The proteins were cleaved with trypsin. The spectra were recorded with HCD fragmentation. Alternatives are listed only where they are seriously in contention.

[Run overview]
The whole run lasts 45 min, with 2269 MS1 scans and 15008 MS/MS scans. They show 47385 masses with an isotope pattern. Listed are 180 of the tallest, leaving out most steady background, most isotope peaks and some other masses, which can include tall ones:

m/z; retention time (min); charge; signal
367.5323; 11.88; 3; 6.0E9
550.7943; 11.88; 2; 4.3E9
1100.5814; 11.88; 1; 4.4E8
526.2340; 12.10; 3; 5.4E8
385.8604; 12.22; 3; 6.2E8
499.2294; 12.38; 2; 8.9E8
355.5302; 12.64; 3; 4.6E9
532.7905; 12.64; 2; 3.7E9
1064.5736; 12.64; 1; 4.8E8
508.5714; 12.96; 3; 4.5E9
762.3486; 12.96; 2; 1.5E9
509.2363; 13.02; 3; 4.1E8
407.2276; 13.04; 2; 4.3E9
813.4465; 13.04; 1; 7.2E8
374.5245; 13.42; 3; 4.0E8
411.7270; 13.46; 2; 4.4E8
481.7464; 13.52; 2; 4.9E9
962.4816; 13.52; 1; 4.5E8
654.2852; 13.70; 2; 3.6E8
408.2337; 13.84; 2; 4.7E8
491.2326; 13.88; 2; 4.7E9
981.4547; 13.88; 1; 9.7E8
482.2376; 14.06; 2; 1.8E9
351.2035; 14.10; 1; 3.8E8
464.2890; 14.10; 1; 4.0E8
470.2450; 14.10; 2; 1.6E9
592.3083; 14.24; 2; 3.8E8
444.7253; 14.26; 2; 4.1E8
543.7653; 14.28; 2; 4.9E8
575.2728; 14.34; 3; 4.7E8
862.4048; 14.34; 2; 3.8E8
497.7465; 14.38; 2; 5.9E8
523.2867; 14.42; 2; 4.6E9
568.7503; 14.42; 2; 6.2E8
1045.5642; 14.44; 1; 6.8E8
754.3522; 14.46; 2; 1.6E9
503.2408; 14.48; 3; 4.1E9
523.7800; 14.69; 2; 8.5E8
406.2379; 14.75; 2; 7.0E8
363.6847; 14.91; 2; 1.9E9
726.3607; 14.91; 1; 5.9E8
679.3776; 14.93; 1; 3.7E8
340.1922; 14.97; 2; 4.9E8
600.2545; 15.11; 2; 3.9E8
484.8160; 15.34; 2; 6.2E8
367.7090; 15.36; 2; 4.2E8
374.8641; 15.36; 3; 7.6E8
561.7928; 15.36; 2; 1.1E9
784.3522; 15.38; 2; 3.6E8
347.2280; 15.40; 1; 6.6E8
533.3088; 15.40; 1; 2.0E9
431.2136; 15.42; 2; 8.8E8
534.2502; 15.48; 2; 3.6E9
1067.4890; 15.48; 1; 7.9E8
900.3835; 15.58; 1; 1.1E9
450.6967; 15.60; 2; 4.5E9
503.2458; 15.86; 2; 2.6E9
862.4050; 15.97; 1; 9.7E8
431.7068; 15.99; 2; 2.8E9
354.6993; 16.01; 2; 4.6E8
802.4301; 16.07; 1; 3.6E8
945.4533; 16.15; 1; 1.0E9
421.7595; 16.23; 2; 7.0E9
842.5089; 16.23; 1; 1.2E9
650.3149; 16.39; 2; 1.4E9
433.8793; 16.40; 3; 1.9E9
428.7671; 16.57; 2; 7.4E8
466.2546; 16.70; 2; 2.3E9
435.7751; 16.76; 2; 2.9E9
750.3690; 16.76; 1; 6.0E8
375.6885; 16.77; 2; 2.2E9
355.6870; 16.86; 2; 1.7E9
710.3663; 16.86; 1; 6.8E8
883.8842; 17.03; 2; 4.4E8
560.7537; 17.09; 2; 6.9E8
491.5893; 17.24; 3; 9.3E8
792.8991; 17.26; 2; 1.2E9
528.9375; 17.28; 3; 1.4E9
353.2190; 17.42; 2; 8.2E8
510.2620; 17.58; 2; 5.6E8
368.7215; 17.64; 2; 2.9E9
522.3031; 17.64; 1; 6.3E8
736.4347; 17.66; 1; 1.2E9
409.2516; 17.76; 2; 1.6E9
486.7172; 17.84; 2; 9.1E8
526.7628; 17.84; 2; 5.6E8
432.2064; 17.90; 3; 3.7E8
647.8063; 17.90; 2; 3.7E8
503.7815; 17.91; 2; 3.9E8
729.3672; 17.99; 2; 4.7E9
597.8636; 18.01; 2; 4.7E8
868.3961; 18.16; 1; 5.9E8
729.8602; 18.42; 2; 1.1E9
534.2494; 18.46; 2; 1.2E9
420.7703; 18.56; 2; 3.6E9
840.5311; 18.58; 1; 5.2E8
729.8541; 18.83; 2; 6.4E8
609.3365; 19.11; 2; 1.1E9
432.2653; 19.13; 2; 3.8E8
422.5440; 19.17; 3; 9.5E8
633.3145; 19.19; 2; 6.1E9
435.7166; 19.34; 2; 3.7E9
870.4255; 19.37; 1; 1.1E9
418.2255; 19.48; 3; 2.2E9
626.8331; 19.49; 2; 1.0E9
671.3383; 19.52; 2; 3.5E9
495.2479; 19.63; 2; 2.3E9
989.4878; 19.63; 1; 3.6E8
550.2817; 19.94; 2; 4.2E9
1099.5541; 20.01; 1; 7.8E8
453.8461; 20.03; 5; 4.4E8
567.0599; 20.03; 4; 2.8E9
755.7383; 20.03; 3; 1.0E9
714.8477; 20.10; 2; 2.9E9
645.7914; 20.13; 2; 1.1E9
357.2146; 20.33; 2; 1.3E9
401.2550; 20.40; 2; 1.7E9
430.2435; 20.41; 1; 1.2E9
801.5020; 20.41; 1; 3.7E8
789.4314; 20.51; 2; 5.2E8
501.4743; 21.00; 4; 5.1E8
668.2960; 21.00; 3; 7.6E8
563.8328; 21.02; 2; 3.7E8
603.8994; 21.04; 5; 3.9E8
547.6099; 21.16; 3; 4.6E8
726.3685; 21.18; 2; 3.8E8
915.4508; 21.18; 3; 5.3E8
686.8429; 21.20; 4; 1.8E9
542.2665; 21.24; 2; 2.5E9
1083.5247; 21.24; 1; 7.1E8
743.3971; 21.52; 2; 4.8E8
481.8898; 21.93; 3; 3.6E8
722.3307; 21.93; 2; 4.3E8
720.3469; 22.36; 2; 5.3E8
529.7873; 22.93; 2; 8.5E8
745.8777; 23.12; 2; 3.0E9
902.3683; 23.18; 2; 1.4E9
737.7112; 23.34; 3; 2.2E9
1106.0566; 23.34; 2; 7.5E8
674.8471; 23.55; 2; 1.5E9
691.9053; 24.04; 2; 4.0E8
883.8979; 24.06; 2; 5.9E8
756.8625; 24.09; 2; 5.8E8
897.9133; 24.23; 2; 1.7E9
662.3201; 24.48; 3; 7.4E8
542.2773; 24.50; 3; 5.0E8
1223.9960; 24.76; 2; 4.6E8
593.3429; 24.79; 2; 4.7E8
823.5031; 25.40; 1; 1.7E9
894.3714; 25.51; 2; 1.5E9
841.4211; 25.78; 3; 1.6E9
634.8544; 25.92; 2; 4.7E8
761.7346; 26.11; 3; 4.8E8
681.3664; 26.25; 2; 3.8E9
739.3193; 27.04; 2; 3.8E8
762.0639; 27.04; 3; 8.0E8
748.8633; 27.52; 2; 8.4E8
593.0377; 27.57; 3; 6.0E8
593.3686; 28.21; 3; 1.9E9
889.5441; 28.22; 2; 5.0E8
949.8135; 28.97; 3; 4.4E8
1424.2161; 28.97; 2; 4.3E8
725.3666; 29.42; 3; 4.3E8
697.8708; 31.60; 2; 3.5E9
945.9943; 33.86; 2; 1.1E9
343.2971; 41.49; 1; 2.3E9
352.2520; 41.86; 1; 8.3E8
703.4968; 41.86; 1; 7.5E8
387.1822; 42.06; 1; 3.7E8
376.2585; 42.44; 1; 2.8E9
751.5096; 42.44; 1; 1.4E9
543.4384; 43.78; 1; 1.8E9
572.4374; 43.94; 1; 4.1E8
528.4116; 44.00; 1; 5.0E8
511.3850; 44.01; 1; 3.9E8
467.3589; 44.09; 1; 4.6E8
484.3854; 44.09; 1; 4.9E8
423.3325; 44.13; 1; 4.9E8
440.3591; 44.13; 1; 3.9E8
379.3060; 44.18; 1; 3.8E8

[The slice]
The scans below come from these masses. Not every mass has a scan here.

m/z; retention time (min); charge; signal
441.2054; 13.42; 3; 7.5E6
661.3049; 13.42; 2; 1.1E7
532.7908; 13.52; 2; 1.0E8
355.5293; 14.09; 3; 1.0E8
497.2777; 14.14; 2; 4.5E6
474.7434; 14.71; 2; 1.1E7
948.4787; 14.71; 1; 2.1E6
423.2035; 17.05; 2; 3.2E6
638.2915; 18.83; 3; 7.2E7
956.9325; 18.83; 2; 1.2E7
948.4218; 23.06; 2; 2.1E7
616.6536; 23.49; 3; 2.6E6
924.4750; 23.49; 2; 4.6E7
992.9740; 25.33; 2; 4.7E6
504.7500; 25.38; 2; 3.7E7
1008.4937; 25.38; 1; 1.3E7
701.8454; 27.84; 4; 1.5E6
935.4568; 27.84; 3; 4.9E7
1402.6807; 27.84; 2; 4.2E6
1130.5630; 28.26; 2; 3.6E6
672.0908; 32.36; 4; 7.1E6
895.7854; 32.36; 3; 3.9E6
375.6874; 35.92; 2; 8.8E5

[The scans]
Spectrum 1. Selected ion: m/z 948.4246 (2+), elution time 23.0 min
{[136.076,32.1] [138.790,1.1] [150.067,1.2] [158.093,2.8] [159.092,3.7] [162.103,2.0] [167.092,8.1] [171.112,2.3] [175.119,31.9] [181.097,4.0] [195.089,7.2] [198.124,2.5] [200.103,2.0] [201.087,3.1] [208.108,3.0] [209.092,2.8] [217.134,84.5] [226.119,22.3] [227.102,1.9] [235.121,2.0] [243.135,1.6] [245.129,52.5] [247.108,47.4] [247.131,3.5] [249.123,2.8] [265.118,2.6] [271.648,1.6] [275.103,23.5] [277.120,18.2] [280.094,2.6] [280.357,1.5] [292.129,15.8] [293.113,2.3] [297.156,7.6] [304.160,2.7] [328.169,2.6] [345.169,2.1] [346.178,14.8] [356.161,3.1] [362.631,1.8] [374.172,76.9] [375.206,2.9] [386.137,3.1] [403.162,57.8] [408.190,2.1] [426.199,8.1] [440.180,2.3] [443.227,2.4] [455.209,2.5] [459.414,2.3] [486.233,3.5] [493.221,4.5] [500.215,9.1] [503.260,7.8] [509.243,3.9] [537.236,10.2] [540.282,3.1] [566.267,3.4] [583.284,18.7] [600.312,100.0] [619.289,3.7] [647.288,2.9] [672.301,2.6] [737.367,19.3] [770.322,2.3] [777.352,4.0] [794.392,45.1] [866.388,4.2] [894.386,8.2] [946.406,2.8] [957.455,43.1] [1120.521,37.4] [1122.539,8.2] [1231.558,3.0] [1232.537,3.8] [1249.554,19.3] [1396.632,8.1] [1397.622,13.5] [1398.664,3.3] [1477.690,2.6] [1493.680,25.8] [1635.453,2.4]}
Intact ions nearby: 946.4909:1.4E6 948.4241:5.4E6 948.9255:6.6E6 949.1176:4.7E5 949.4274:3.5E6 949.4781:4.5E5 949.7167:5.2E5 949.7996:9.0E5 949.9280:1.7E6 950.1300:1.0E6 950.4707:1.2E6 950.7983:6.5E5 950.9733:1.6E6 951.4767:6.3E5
Best hit: (pyro)-QYQPFEYYGHPQAER
ID confidence: 0.99
Annotated peaks:
136.076	immonium Y
158.093	y_1-NH3
167.092	int(GH-CO)
175.119	y_1
195.089	int(GH)
198.124	int(QP-CO)
200.103	int(QA)
201.087	int(AE)
217.134	int(PF-CO)
226.119	int(QP)
235.121	int(HP)
245.129	int(PF)
247.108	a_2
249.123	int(FE-CO)
265.118	int(EY-CO)
275.103	b_2
277.120	int(FE)
292.129	int(YQ)
293.113	int(EY)
297.156	int(PQA)
304.160	y_2
356.161	int(PFE-H2O)
374.172	int(PFE)
386.137	b_3-NH3
403.162	b_3
426.199	int(PQAE)
440.180	int(FEY)
486.233	y_4-NH3
500.215	b_4
503.260	y_4
537.236	int(PFEY)
583.284	y_5-NH3
600.312	y_5
619.289	a_5
647.288	b_5
737.367	y_6
794.392	y_7
957.455	y_8
1120.521	y_9
1231.558	y_10-H2O
1232.537	y_10-NH3
1249.554	y_10
1396.632	y_11
1493.680	y_12

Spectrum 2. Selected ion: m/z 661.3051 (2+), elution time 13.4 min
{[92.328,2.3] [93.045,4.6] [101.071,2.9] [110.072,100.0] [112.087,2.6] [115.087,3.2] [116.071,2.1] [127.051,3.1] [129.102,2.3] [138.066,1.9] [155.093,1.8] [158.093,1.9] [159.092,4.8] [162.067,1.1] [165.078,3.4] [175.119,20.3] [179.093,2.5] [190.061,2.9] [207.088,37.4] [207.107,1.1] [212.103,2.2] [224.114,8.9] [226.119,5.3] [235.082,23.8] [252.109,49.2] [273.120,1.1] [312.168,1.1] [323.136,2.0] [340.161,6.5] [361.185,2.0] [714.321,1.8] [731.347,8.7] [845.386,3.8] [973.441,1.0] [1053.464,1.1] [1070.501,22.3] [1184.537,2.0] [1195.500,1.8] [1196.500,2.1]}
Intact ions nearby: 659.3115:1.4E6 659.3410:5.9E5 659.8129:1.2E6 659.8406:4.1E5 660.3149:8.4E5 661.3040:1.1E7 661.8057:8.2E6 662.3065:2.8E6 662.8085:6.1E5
Best hit: HNPQNPSWADR
ID confidence: 0.99
Annotated peaks:
101.071	immonium Q
110.072	immonium H
112.087	immonium R-NH3
158.093	y_1-NH3
159.092	immonium W
175.119	y_1
212.103	int(NP)
224.114	a_2
226.119	int(PQ)
235.082	b_2-NH3
252.109	b_2
273.120	y_2-NH3
340.161	int(NPQ)
361.185	y_3
714.321	y_6-NH3
731.347	y_6
845.386	y_7
973.441	y_8
1053.464	y_9-NH3
1070.501	y_9
1184.537	y_10

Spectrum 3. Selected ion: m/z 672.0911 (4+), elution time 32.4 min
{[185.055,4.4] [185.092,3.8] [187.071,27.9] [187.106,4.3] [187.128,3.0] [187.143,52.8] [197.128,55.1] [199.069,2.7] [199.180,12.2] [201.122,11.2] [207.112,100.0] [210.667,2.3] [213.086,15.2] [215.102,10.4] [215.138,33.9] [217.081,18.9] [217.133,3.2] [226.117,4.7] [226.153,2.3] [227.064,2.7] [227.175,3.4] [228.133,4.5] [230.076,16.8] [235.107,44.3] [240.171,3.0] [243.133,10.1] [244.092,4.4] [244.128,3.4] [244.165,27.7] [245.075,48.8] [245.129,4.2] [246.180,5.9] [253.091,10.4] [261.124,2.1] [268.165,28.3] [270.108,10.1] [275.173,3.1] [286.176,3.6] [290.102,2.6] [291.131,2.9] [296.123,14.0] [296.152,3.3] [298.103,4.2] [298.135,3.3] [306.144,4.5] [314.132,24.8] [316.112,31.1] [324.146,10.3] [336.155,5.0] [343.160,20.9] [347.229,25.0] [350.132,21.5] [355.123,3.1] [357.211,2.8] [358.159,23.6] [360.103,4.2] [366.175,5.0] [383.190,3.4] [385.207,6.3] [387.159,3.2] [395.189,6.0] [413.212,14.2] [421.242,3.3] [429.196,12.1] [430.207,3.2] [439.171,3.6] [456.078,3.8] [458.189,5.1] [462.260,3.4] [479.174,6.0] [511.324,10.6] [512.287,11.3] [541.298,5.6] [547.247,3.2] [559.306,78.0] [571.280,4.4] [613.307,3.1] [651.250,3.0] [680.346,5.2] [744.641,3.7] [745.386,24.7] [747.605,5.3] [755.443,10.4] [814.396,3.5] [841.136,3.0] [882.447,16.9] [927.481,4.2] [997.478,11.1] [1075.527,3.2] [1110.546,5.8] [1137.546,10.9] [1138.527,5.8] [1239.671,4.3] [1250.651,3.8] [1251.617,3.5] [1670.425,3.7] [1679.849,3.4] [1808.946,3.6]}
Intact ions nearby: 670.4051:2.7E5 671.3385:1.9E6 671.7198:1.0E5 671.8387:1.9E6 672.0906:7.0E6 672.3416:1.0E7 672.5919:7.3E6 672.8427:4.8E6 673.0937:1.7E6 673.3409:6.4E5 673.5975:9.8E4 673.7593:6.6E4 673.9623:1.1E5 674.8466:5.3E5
Best hit: ITAYADELLNDLDKLDHWPDTVK
ID confidence: 0.99
Annotated peaks:
187.143	a_2
197.128	b_2-H2O
215.138	b_2
246.180	y_2
268.165	b_3-H2O
286.176	b_3
296.123	int(PDT-H2O)
298.103	int(ADE-H2O)
306.144	int(AYA)
314.132	int(PDT)
316.112	int(ADE)
336.155	int(TAY)
343.160	int(LND)
347.229	y_3
350.132	int(YAD)
357.211	int(LDK)
358.159	int(DEL)
366.175	int(LDH)
429.196	int(ADEL)
439.171	int(DHW)
458.189	int(NDLD)
462.260	y_4
479.174	int(YADE)
541.298	y_5-H2O
559.306	y_5
745.386	y_6
882.447	y_7
997.478	y_8
1110.546	y_9
1808.946	y_15

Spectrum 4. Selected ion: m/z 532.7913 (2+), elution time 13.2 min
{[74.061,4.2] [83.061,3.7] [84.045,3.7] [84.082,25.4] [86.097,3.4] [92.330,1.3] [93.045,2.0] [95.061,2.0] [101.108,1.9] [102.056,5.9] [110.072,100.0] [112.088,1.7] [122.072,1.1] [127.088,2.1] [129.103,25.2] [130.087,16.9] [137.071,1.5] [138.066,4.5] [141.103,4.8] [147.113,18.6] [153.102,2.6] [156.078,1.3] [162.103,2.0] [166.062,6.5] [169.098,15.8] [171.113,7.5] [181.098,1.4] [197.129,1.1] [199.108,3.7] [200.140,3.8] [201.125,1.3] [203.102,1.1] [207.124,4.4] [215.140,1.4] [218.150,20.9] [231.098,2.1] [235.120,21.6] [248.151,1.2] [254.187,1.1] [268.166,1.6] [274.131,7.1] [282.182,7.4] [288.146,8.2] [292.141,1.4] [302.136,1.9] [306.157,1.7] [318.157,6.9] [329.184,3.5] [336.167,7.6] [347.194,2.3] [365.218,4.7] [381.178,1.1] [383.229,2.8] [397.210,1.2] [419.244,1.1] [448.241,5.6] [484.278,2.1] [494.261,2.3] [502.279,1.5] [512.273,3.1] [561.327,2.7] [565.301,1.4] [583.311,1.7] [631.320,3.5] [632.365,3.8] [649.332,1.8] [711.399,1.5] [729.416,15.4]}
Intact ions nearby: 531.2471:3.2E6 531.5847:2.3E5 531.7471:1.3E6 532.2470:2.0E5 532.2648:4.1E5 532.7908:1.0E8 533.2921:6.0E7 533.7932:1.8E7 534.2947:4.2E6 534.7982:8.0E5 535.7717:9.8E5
Best hit: TPHPALTEAK
ID confidence: 0.99
Annotated peaks:
74.061	a_1
84.045	immonium E-H2O
84.082	immonium K-NH3
86.097	immonium L/I
101.108	immonium K
102.056	immonium E
110.072	immonium H
129.103	y_1-H2O
130.087	y_1-NH3
141.103	int(PA-CO)
147.113	y_1
169.098	int(PA)
171.113	a_2
181.098	b_2-H2O
197.129	int(LT-H2O)
199.108	b_2
200.140	y_2-H2O
201.125	y_2-NH3
203.102	int(TE-CO)
207.124	int(PH-CO)
215.140	int(LT)
218.150	y_2
231.098	int(TE)
235.120	int(PH)
282.182	int(PAL)
302.136	int(TEA)
306.157	int(HPA)
318.157	b_3-H2O
329.184	y_3-H2O
336.167	b_3
347.194	y_3
383.229	int(PALT)
419.244	int(HPAL)
448.241	y_4
512.273	int(PALTE)
561.327	y_5
583.311	int(PALTEA)
632.365	y_6
711.399	y_7-H2O
729.416	y_7

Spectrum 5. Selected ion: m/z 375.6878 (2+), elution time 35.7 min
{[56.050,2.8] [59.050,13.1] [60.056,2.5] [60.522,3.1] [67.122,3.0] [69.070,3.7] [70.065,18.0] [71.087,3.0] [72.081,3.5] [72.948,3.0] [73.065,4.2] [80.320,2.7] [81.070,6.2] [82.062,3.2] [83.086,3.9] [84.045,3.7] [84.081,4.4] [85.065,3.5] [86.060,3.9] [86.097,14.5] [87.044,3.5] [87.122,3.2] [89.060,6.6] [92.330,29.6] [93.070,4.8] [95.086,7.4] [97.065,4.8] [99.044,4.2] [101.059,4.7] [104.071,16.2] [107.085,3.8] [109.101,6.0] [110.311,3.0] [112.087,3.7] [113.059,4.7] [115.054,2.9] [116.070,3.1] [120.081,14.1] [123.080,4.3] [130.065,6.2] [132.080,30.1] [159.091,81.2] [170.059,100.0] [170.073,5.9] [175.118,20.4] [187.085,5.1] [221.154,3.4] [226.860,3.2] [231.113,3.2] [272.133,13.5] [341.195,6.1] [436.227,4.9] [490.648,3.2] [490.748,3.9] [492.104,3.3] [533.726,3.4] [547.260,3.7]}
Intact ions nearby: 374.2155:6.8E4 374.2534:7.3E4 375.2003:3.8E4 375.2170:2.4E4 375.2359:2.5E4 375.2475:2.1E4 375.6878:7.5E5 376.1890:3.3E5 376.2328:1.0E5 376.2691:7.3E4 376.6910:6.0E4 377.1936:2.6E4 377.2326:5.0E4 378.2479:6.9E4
Best hit: unknown

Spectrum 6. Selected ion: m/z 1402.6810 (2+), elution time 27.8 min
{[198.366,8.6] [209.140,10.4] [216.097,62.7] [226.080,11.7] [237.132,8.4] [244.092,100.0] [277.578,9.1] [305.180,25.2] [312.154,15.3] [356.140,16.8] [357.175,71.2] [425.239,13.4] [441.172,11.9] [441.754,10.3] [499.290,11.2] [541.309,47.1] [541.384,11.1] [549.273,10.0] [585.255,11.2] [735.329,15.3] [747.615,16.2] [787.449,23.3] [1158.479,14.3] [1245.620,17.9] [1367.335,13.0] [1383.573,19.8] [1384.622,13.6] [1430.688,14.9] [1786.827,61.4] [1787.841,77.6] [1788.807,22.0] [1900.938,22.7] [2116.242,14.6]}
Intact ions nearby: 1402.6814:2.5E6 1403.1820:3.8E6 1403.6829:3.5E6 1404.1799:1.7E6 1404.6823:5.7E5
Best hit: NELSQYGILPEEWGGESQFVHVSAK
ID confidence: 0.90
Annotated peaks:
209.140	int(VH-CO)
216.097	a_2
226.080	b_2-H2O
237.132	int(VH)
244.092	b_2
305.180	y_3
357.175	b_3
541.309	y_5
735.329	b_6
787.449	y_7
1245.620	y_12
1786.827	y_16
1787.841	y_16 iso1

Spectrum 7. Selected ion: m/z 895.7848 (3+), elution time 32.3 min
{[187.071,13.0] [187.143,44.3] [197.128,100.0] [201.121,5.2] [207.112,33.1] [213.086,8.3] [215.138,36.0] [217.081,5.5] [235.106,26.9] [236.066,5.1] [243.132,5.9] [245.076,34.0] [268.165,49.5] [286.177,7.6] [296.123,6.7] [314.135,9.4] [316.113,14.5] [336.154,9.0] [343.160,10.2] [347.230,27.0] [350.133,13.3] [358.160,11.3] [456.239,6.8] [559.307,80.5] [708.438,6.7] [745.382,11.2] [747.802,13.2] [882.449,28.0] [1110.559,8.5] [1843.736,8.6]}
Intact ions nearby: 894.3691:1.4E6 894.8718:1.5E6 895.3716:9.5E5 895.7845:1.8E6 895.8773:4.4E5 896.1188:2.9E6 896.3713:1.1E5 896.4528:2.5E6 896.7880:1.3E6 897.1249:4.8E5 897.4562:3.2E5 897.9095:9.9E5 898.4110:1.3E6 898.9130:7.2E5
The same neutral mass as scan 3, at another charge and at about the same time. The peaks in common include scan 3's b_2, b_3, y_3, y_5, y_6, y_7 and y_9.
Best hit: ITAYADELLNDLDKLDHWPDTVK
ID confidence: 0.90
Annotated peaks:
187.071	int(AD)
187.143	a_2
197.128	b_2-H2O
207.112	int(AY-CO)
213.086	int(PD)
215.138	b_2
217.081	int(DT)
235.106	int(AY)
245.076	int(DE)
268.165	b_3-H2O
286.177	b_3
296.123	int(PDT-H2O)
314.135	int(PDT)
316.113	int(ADE)
336.154	int(TAY)
343.160	int(LND)
347.230	y_3
350.133	int(YAD)
358.160	int(DEL)
559.307	y_5
745.382	y_6
882.449	y_7
1110.559	y_9

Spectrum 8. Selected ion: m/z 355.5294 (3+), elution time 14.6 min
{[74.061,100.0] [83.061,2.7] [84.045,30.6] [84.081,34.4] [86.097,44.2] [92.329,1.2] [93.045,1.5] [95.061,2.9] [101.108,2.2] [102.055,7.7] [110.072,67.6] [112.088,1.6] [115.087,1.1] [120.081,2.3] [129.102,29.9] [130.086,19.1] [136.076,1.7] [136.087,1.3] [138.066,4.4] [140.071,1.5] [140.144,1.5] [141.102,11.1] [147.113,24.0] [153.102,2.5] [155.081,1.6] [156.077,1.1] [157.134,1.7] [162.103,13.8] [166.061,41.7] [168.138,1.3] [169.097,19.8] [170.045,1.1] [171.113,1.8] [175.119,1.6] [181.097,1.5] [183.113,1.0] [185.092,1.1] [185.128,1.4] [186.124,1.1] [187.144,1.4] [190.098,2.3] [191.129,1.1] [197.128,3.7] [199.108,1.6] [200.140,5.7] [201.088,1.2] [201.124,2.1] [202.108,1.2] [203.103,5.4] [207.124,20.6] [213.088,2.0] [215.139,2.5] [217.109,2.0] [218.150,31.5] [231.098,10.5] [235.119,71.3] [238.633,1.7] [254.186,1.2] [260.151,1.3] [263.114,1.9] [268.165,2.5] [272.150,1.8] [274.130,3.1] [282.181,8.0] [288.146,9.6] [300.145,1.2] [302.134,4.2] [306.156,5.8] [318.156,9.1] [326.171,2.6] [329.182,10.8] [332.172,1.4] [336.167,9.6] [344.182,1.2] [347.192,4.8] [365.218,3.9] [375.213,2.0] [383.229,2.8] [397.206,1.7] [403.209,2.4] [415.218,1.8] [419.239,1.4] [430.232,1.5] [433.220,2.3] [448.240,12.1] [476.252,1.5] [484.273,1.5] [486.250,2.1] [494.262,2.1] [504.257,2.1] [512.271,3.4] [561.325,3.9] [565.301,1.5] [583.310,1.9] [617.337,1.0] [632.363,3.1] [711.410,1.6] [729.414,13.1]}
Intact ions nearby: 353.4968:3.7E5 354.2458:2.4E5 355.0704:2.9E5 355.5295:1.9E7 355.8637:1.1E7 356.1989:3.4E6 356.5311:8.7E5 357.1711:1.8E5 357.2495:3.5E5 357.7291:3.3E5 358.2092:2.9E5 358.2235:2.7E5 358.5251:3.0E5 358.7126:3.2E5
The same neutral mass as scan 4, in a different charge state. The peaks in common include scan 4's b_3, y_1, y_2, y_3, y_4, y_5, y_6 and y_7.
Best hit: TPHPALTEAK
ID confidence: 0.99
Annotated peaks:
74.061	y_1²⁺
84.045	immonium E-H2O
84.081	immonium K-NH3
86.097	immonium L/I
101.108	immonium K
102.055	immonium E
110.072	immonium H
129.102	y_1-H2O
130.086	y_1-NH3
141.102	int(PA-CO)
147.113	y_1
157.134	int(AL-CO)
169.097	int(PA)
171.113	a_2
181.097	b_2-H2O
185.128	int(AL)
187.144	int(LT-CO)
197.128	int(LT-H2O)
199.108	b_2
200.140	y_2-H2O
201.088	int(EA)
201.124	y_2-NH3
203.103	int(TE-CO)
207.124	int(PH-CO)
213.088	int(TE-H2O)
215.139	int(LT)
218.150	y_2
231.098	int(TE)
235.119	int(PH)
282.181	int(PAL)
302.134	int(TEA)
306.156	int(HPA)
318.156	b_3-H2O
326.171	int(LTE-H2O)
329.182	y_3-H2O
332.172	int(PHP)
336.167	b_3
344.182	int(LTE)
347.192	y_3
383.229	int(PALT)
403.209	int(PHPA)
415.218	b_8-H2O²⁺
419.239	int(HPAL)
430.232	y_4-H2O
433.220	b_4
448.240	y_4
486.250	b_5-H2O
504.257	b_5
512.271	int(PALTE)
561.325	y_5
583.310	int(PALTEA)
617.337	b_6
632.363	y_6
711.410	y_7-H2O
729.414	y_7

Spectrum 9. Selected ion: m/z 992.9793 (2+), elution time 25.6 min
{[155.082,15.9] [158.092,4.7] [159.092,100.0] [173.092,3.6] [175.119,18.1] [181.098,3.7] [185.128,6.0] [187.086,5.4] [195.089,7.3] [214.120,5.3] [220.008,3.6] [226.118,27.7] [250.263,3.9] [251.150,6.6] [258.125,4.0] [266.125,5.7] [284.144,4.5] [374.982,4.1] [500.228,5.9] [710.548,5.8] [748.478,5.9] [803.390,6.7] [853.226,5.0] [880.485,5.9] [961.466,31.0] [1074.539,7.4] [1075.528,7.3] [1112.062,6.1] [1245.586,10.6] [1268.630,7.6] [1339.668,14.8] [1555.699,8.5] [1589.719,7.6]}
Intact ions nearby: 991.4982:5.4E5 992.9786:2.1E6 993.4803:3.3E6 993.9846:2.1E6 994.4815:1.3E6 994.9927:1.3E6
Best hit: ATAWSEAGHISAWQQWR
ID confidence: 0.90
Annotated peaks:
155.082	b_2-H2O
158.092	y_1-NH3
159.092	immonium W
173.092	b_2
175.119	y_1
195.089	int(GH)
226.118	b_3-H2O
251.150	int(HI)
258.125	int(AW)
266.125	int(AGH)
803.390	y_5
961.466	y_7
1074.539	y_8
1268.630	y_10
1339.668	y_11

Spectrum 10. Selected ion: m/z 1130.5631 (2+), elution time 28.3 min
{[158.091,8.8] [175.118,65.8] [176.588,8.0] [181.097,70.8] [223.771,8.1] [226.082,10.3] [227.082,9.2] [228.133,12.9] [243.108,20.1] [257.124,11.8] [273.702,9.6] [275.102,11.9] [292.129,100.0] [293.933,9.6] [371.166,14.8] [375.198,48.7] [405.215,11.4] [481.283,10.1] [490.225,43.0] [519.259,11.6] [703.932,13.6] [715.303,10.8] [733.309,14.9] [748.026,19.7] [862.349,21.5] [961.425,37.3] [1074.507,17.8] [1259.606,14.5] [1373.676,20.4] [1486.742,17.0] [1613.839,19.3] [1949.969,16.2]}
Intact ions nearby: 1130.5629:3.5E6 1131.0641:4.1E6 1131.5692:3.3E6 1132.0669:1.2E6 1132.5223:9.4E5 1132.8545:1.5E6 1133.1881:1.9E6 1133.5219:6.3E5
Best hit: YQINQQLLNALVEQDDAER
ID confidence: 0.99
Annotated peaks:
158.091	y_1-NH3
175.118	y_1
228.133	int(IN)
243.108	int(NQ)
257.124	int(QQ)
275.102	b_2-NH3
292.129	b_2
371.166	int(NQQ)
375.198	y_3
405.215	b_3
490.225	y_4
519.259	b_4
715.303	y_6-H2O
733.309	y_6
862.349	y_7
961.425	y_8
1074.507	y_9
1259.606	y_11
1613.839	y_14

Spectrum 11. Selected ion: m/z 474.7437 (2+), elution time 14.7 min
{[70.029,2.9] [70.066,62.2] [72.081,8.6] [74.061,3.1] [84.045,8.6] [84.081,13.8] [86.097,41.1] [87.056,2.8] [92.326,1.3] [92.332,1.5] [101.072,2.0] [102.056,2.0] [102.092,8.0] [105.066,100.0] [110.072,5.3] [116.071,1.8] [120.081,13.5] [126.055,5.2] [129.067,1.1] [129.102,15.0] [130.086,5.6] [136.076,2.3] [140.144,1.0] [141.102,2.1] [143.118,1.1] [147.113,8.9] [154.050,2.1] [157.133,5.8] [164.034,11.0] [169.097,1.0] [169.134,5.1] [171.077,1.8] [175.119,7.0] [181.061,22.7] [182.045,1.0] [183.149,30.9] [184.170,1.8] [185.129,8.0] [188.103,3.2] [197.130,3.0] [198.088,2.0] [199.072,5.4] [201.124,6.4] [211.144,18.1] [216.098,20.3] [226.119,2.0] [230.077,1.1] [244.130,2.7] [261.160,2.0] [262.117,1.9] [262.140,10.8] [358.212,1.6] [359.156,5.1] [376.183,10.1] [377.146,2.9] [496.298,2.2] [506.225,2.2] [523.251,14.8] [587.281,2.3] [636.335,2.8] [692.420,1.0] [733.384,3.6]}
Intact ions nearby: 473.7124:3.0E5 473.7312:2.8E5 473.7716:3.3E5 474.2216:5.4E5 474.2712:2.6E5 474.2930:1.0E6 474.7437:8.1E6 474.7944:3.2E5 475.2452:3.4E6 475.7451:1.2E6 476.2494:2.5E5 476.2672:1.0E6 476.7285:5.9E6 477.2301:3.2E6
Best hit: SQPIFNDK
ID confidence: 0.99
Annotated peaks:
70.066	immonium P
84.045	immonium Q-NH3
84.081	immonium K-NH3
86.097	immonium L/I
87.056	immonium N
101.072	immonium Q
120.081	immonium F
129.102	y_1-H2O
130.086	y_1-NH3
147.113	y_1
188.103	a_2
198.088	b_2-H2O
199.072	b_2-NH3
216.098	b_2
244.130	y_2-H2O
262.140	y_2
358.212	int(PIF)
359.156	y_3-NH3
376.183	y_3
377.146	int(FND)
506.225	y_4-NH3
523.251	y_4
587.281	int(PIFND)
636.335	y_5
733.384	y_6

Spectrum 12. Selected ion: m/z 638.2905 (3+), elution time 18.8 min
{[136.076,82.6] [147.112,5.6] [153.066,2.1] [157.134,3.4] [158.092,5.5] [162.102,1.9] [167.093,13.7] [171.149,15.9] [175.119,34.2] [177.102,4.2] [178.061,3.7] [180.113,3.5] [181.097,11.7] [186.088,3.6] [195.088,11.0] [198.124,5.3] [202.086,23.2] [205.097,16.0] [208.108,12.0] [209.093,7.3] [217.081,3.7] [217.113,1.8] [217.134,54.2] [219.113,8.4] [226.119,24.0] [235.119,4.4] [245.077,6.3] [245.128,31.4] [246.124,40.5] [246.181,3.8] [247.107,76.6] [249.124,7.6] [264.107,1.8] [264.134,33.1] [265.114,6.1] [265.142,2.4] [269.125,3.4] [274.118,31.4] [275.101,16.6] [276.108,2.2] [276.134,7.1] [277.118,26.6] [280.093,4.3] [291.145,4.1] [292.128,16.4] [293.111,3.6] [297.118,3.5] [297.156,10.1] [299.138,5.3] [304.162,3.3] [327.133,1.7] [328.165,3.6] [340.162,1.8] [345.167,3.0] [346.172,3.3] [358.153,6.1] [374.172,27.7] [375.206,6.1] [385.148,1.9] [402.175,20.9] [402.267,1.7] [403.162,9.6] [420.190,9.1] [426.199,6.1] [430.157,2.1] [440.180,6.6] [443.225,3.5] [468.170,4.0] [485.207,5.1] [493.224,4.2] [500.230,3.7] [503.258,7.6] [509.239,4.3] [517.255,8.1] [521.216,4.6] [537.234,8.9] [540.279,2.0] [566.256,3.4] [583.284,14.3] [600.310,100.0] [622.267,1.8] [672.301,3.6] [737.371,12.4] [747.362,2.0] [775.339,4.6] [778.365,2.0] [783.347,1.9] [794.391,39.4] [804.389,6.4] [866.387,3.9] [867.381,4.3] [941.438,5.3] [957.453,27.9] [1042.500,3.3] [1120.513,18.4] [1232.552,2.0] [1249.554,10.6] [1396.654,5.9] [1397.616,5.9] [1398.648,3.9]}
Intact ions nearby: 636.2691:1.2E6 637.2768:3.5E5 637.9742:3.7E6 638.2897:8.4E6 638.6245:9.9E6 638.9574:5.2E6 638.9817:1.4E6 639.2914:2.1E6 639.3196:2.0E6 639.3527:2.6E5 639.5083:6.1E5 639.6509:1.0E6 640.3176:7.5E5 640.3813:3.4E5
Relative to scan 1, the neutral mass is about 17.02 Da heavier. Shared peaks include scan 1's y_2, y_4, y_5, y_6, y_7, y_8, y_9 and y_10.
Best hit: QYQPFEYYGHPQAER
ID confidence: 0.99
Annotated peaks:
136.076	immonium Y
158.092	y_1-NH3
167.093	int(GH-CO)
175.119	y_1
195.088	int(GH)
198.124	int(QP-CO)
217.134	int(PF-CO)
226.119	int(QP)
235.119	int(HP)
245.128	int(PF)
249.124	int(FE-CO)
264.134	a_2
274.118	b_2-H2O
275.101	b_2-NH3
277.118	int(FE)
292.128	b_2
293.111	int(EY)
297.156	int(PQA)
299.138	int(YY-CO)
304.162	y_2
327.133	int(YY)
358.153	int(YGH)
374.172	int(PFE)
402.175	b_3-H2O
403.162	b_3-NH3
420.190	b_3
426.199	int(PQAE)
440.180	int(FEY)
503.258	y_4
521.216	int(YYGH)
537.234	int(PFEY)
583.284	y_5-NH3
600.310	y_5
737.371	y_6
775.339	b_6-H2O
794.391	y_7
957.453	y_8
1120.513	y_9
1249.554	y_10

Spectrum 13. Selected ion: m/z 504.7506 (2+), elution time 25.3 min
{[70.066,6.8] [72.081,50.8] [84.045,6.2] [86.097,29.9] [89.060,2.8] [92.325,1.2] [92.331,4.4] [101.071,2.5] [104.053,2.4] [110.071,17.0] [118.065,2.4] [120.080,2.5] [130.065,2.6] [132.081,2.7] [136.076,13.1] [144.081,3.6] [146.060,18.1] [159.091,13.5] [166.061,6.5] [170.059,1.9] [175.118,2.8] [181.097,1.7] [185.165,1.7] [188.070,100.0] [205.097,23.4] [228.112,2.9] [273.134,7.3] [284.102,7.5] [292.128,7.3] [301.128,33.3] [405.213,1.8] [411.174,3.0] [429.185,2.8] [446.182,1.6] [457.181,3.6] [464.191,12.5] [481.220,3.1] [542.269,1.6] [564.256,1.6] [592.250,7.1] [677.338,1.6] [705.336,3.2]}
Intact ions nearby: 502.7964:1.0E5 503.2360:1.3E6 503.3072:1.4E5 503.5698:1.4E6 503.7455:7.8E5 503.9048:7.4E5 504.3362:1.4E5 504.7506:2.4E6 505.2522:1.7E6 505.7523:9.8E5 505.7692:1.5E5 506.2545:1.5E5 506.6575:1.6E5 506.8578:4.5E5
Best hit: YHYQLVW
ID confidence: 0.98
Annotated peaks:
72.081	immonium V
84.045	immonium Q-NH3
86.097	immonium L/I
101.071	immonium Q
110.071	immonium H
136.076	immonium Y
159.091	immonium W
205.097	y_1
273.134	a_2
292.128	int(YQ)
301.128	b_2
405.213	int(YQL)
429.185	int(HYQ)
446.182	b_3-H2O
464.191	b_3
542.269	int(HYQL)
564.256	a_4
592.250	b_4
677.338	a_5
705.336	b_5

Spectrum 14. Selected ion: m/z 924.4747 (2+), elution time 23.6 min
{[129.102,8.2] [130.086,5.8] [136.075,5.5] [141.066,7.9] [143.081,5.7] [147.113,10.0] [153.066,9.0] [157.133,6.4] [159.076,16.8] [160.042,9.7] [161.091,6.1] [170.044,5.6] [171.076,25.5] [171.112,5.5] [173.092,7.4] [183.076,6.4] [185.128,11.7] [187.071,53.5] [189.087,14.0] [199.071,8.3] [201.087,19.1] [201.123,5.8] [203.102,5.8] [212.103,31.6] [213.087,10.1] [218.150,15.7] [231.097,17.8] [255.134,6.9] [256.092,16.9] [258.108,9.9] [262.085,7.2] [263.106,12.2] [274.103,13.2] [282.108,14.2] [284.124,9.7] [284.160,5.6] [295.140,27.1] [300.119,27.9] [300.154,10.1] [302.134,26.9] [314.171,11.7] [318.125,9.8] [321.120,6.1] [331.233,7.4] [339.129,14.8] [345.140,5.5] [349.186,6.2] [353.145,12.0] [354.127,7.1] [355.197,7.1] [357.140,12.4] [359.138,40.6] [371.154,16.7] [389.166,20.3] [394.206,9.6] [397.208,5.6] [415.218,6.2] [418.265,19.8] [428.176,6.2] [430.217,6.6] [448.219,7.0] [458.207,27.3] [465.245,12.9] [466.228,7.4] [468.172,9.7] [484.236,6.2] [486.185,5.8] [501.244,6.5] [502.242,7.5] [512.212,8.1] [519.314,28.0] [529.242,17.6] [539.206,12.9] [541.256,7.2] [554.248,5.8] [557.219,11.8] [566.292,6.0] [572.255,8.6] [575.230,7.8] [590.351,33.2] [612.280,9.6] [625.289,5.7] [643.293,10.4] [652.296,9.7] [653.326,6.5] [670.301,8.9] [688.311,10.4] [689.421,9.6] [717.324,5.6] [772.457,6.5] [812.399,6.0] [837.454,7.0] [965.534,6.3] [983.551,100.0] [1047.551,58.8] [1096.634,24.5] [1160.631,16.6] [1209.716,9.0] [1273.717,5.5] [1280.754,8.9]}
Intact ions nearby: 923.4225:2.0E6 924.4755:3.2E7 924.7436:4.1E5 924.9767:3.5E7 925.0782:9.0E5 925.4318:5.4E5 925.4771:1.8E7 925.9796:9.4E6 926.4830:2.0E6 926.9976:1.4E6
Best hit: GESTEALLPNM(ox)VATSLAK
ID confidence: 0.99
Annotated peaks:
129.102	y_1-H2O
130.086	y_1-NH3
147.113	y_1
159.076	a_2
187.071	b_2
201.123	y_2-NH3
218.150	y_2
256.092	b_3-H2O
274.103	b_3
284.124	int(TEA-H2O)
302.134	int(TEA)
314.171	int(EAL)
331.233	y_3
357.140	b_4-H2O
359.138	int(PNM(ox))
389.166	int(STEA)
415.218	int(TEAL)
418.265	y_4
458.207	int(PNM(ox)V)
486.185	b_5-H2O
519.314	y_5
529.242	int(PNM(ox)VA)
557.219	b_6-H2O
575.230	b_6
590.351	y_6
670.301	b_7-H2O
688.311	b_7
689.421	y_7
772.457	y_8-CH4SO
983.551	y_10-CH4SO
1047.551	y_10
1096.634	y_11-CH4SO
1160.631	y_11
1209.716	y_12-CH4SO
1273.717	y_12
1280.754	y_13-CH4SO

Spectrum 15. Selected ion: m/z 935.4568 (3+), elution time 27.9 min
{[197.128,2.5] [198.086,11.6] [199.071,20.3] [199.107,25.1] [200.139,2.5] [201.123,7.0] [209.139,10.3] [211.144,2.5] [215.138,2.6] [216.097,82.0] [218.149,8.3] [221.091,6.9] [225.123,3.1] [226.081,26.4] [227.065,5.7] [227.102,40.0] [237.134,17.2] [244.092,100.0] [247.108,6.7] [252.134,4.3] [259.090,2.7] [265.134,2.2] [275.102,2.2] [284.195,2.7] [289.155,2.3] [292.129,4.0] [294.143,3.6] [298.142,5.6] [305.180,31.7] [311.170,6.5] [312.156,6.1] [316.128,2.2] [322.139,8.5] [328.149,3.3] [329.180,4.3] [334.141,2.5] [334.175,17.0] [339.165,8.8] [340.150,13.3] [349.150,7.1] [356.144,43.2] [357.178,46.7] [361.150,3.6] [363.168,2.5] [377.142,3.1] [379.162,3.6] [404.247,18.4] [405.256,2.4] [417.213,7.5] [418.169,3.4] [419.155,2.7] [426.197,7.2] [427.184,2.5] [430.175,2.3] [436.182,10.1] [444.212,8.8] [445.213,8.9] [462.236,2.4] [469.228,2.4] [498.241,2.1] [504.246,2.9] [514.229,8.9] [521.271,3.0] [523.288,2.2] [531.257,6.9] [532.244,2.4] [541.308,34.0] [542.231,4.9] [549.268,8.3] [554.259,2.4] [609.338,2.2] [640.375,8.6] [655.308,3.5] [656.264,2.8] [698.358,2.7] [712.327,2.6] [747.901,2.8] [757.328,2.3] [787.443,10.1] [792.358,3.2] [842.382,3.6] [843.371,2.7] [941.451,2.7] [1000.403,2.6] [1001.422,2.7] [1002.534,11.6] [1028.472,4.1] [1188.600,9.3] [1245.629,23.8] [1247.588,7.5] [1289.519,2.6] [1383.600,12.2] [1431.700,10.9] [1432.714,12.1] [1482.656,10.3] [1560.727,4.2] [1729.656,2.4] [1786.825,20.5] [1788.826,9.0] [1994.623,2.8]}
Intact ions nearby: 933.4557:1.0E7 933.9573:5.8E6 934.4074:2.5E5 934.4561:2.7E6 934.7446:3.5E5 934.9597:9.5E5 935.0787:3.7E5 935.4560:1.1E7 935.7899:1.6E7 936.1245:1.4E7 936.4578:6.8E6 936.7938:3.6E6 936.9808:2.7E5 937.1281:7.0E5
Same neutral mass as scan 6, at another charge and at about the same time. The peaks in common include scan 6's b_2, b_3, y_3, y_5, y_7, y_12 and y_16.
Best hit: NELSQYGILPEEWGGESQFVHVSAK
ID confidence: 0.99
Annotated peaks:
199.107	int(PE-CO)
200.139	y_2-H2O
201.123	y_2-NH3
209.139	int(VH-CO)
211.144	int(LP)
216.097	a_2
218.149	y_2
221.091	int(YG)
226.081	b_2-H2O
227.065	b_2-NH3
227.102	int(PE)
237.134	int(VH)
244.092	b_2
259.090	int(EE)
284.195	int(GIL)
292.129	int(QY)
305.180	y_3
316.128	int(EW)
329.180	a_3
334.175	int(YGI)
339.165	b_3-H2O
340.150	b_3-NH3
349.150	int(QYG)
356.144	int(PEE)
357.178	b_3
361.150	int(SQY-H2O)
363.168	int(SQF)
379.162	int(SQY)
404.247	y_4
426.197	b_4-H2O
427.184	b_4-NH3
436.182	int(SQYG)
444.212	b_4
462.236	int(QYGI)
469.228	int(LPEE)
541.308	y_5
554.259	b_5-H2O
640.375	y_6
656.264	int(PEEWGG)
787.443	y_7
792.358	b_7
941.451	y_17-H2O²⁺
1002.534	y_9
1188.600	y_11
1245.629	y_12
1431.700	y_13
1432.714	y_13 iso1
1560.727	y_14
1786.825	y_16

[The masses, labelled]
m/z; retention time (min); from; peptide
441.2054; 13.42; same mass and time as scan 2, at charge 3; HNPQNPSWADR
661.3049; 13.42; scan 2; HNPQNPSWADR
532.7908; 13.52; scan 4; TPHPALTEAK
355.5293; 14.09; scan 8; TPHPALTEAK
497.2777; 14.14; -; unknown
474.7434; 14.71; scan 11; SQPIFNDK
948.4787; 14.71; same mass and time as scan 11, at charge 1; SQPIFNDK
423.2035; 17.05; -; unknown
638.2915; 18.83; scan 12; QYQPFEYYGHPQAER
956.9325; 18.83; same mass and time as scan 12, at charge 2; QYQPFEYYGHPQAER
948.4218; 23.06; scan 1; (pyro)-QYQPFEYYGHPQAER
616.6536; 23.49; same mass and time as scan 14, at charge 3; GESTEALLPNM(ox)VATSLAK
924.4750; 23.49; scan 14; GESTEALLPNM(ox)VATSLAK
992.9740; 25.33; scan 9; ATAWSEAGHISAWQQWR
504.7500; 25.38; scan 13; YHYQLVW
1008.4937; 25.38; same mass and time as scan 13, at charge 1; YHYQLVW
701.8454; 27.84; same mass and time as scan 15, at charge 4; NELSQYGILPEEWGGESQFVHVSAK
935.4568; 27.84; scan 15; NELSQYGILPEEWGGESQFVHVSAK
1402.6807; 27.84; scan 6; NELSQYGILPEEWGGESQFVHVSAK
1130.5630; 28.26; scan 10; YQINQQLLNALVEQDDAER
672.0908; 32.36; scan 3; ITAYADELLNDLDKLDHWPDTVK
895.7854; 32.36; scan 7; ITAYADELLNDLDKLDHWPDTVK
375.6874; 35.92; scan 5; unknown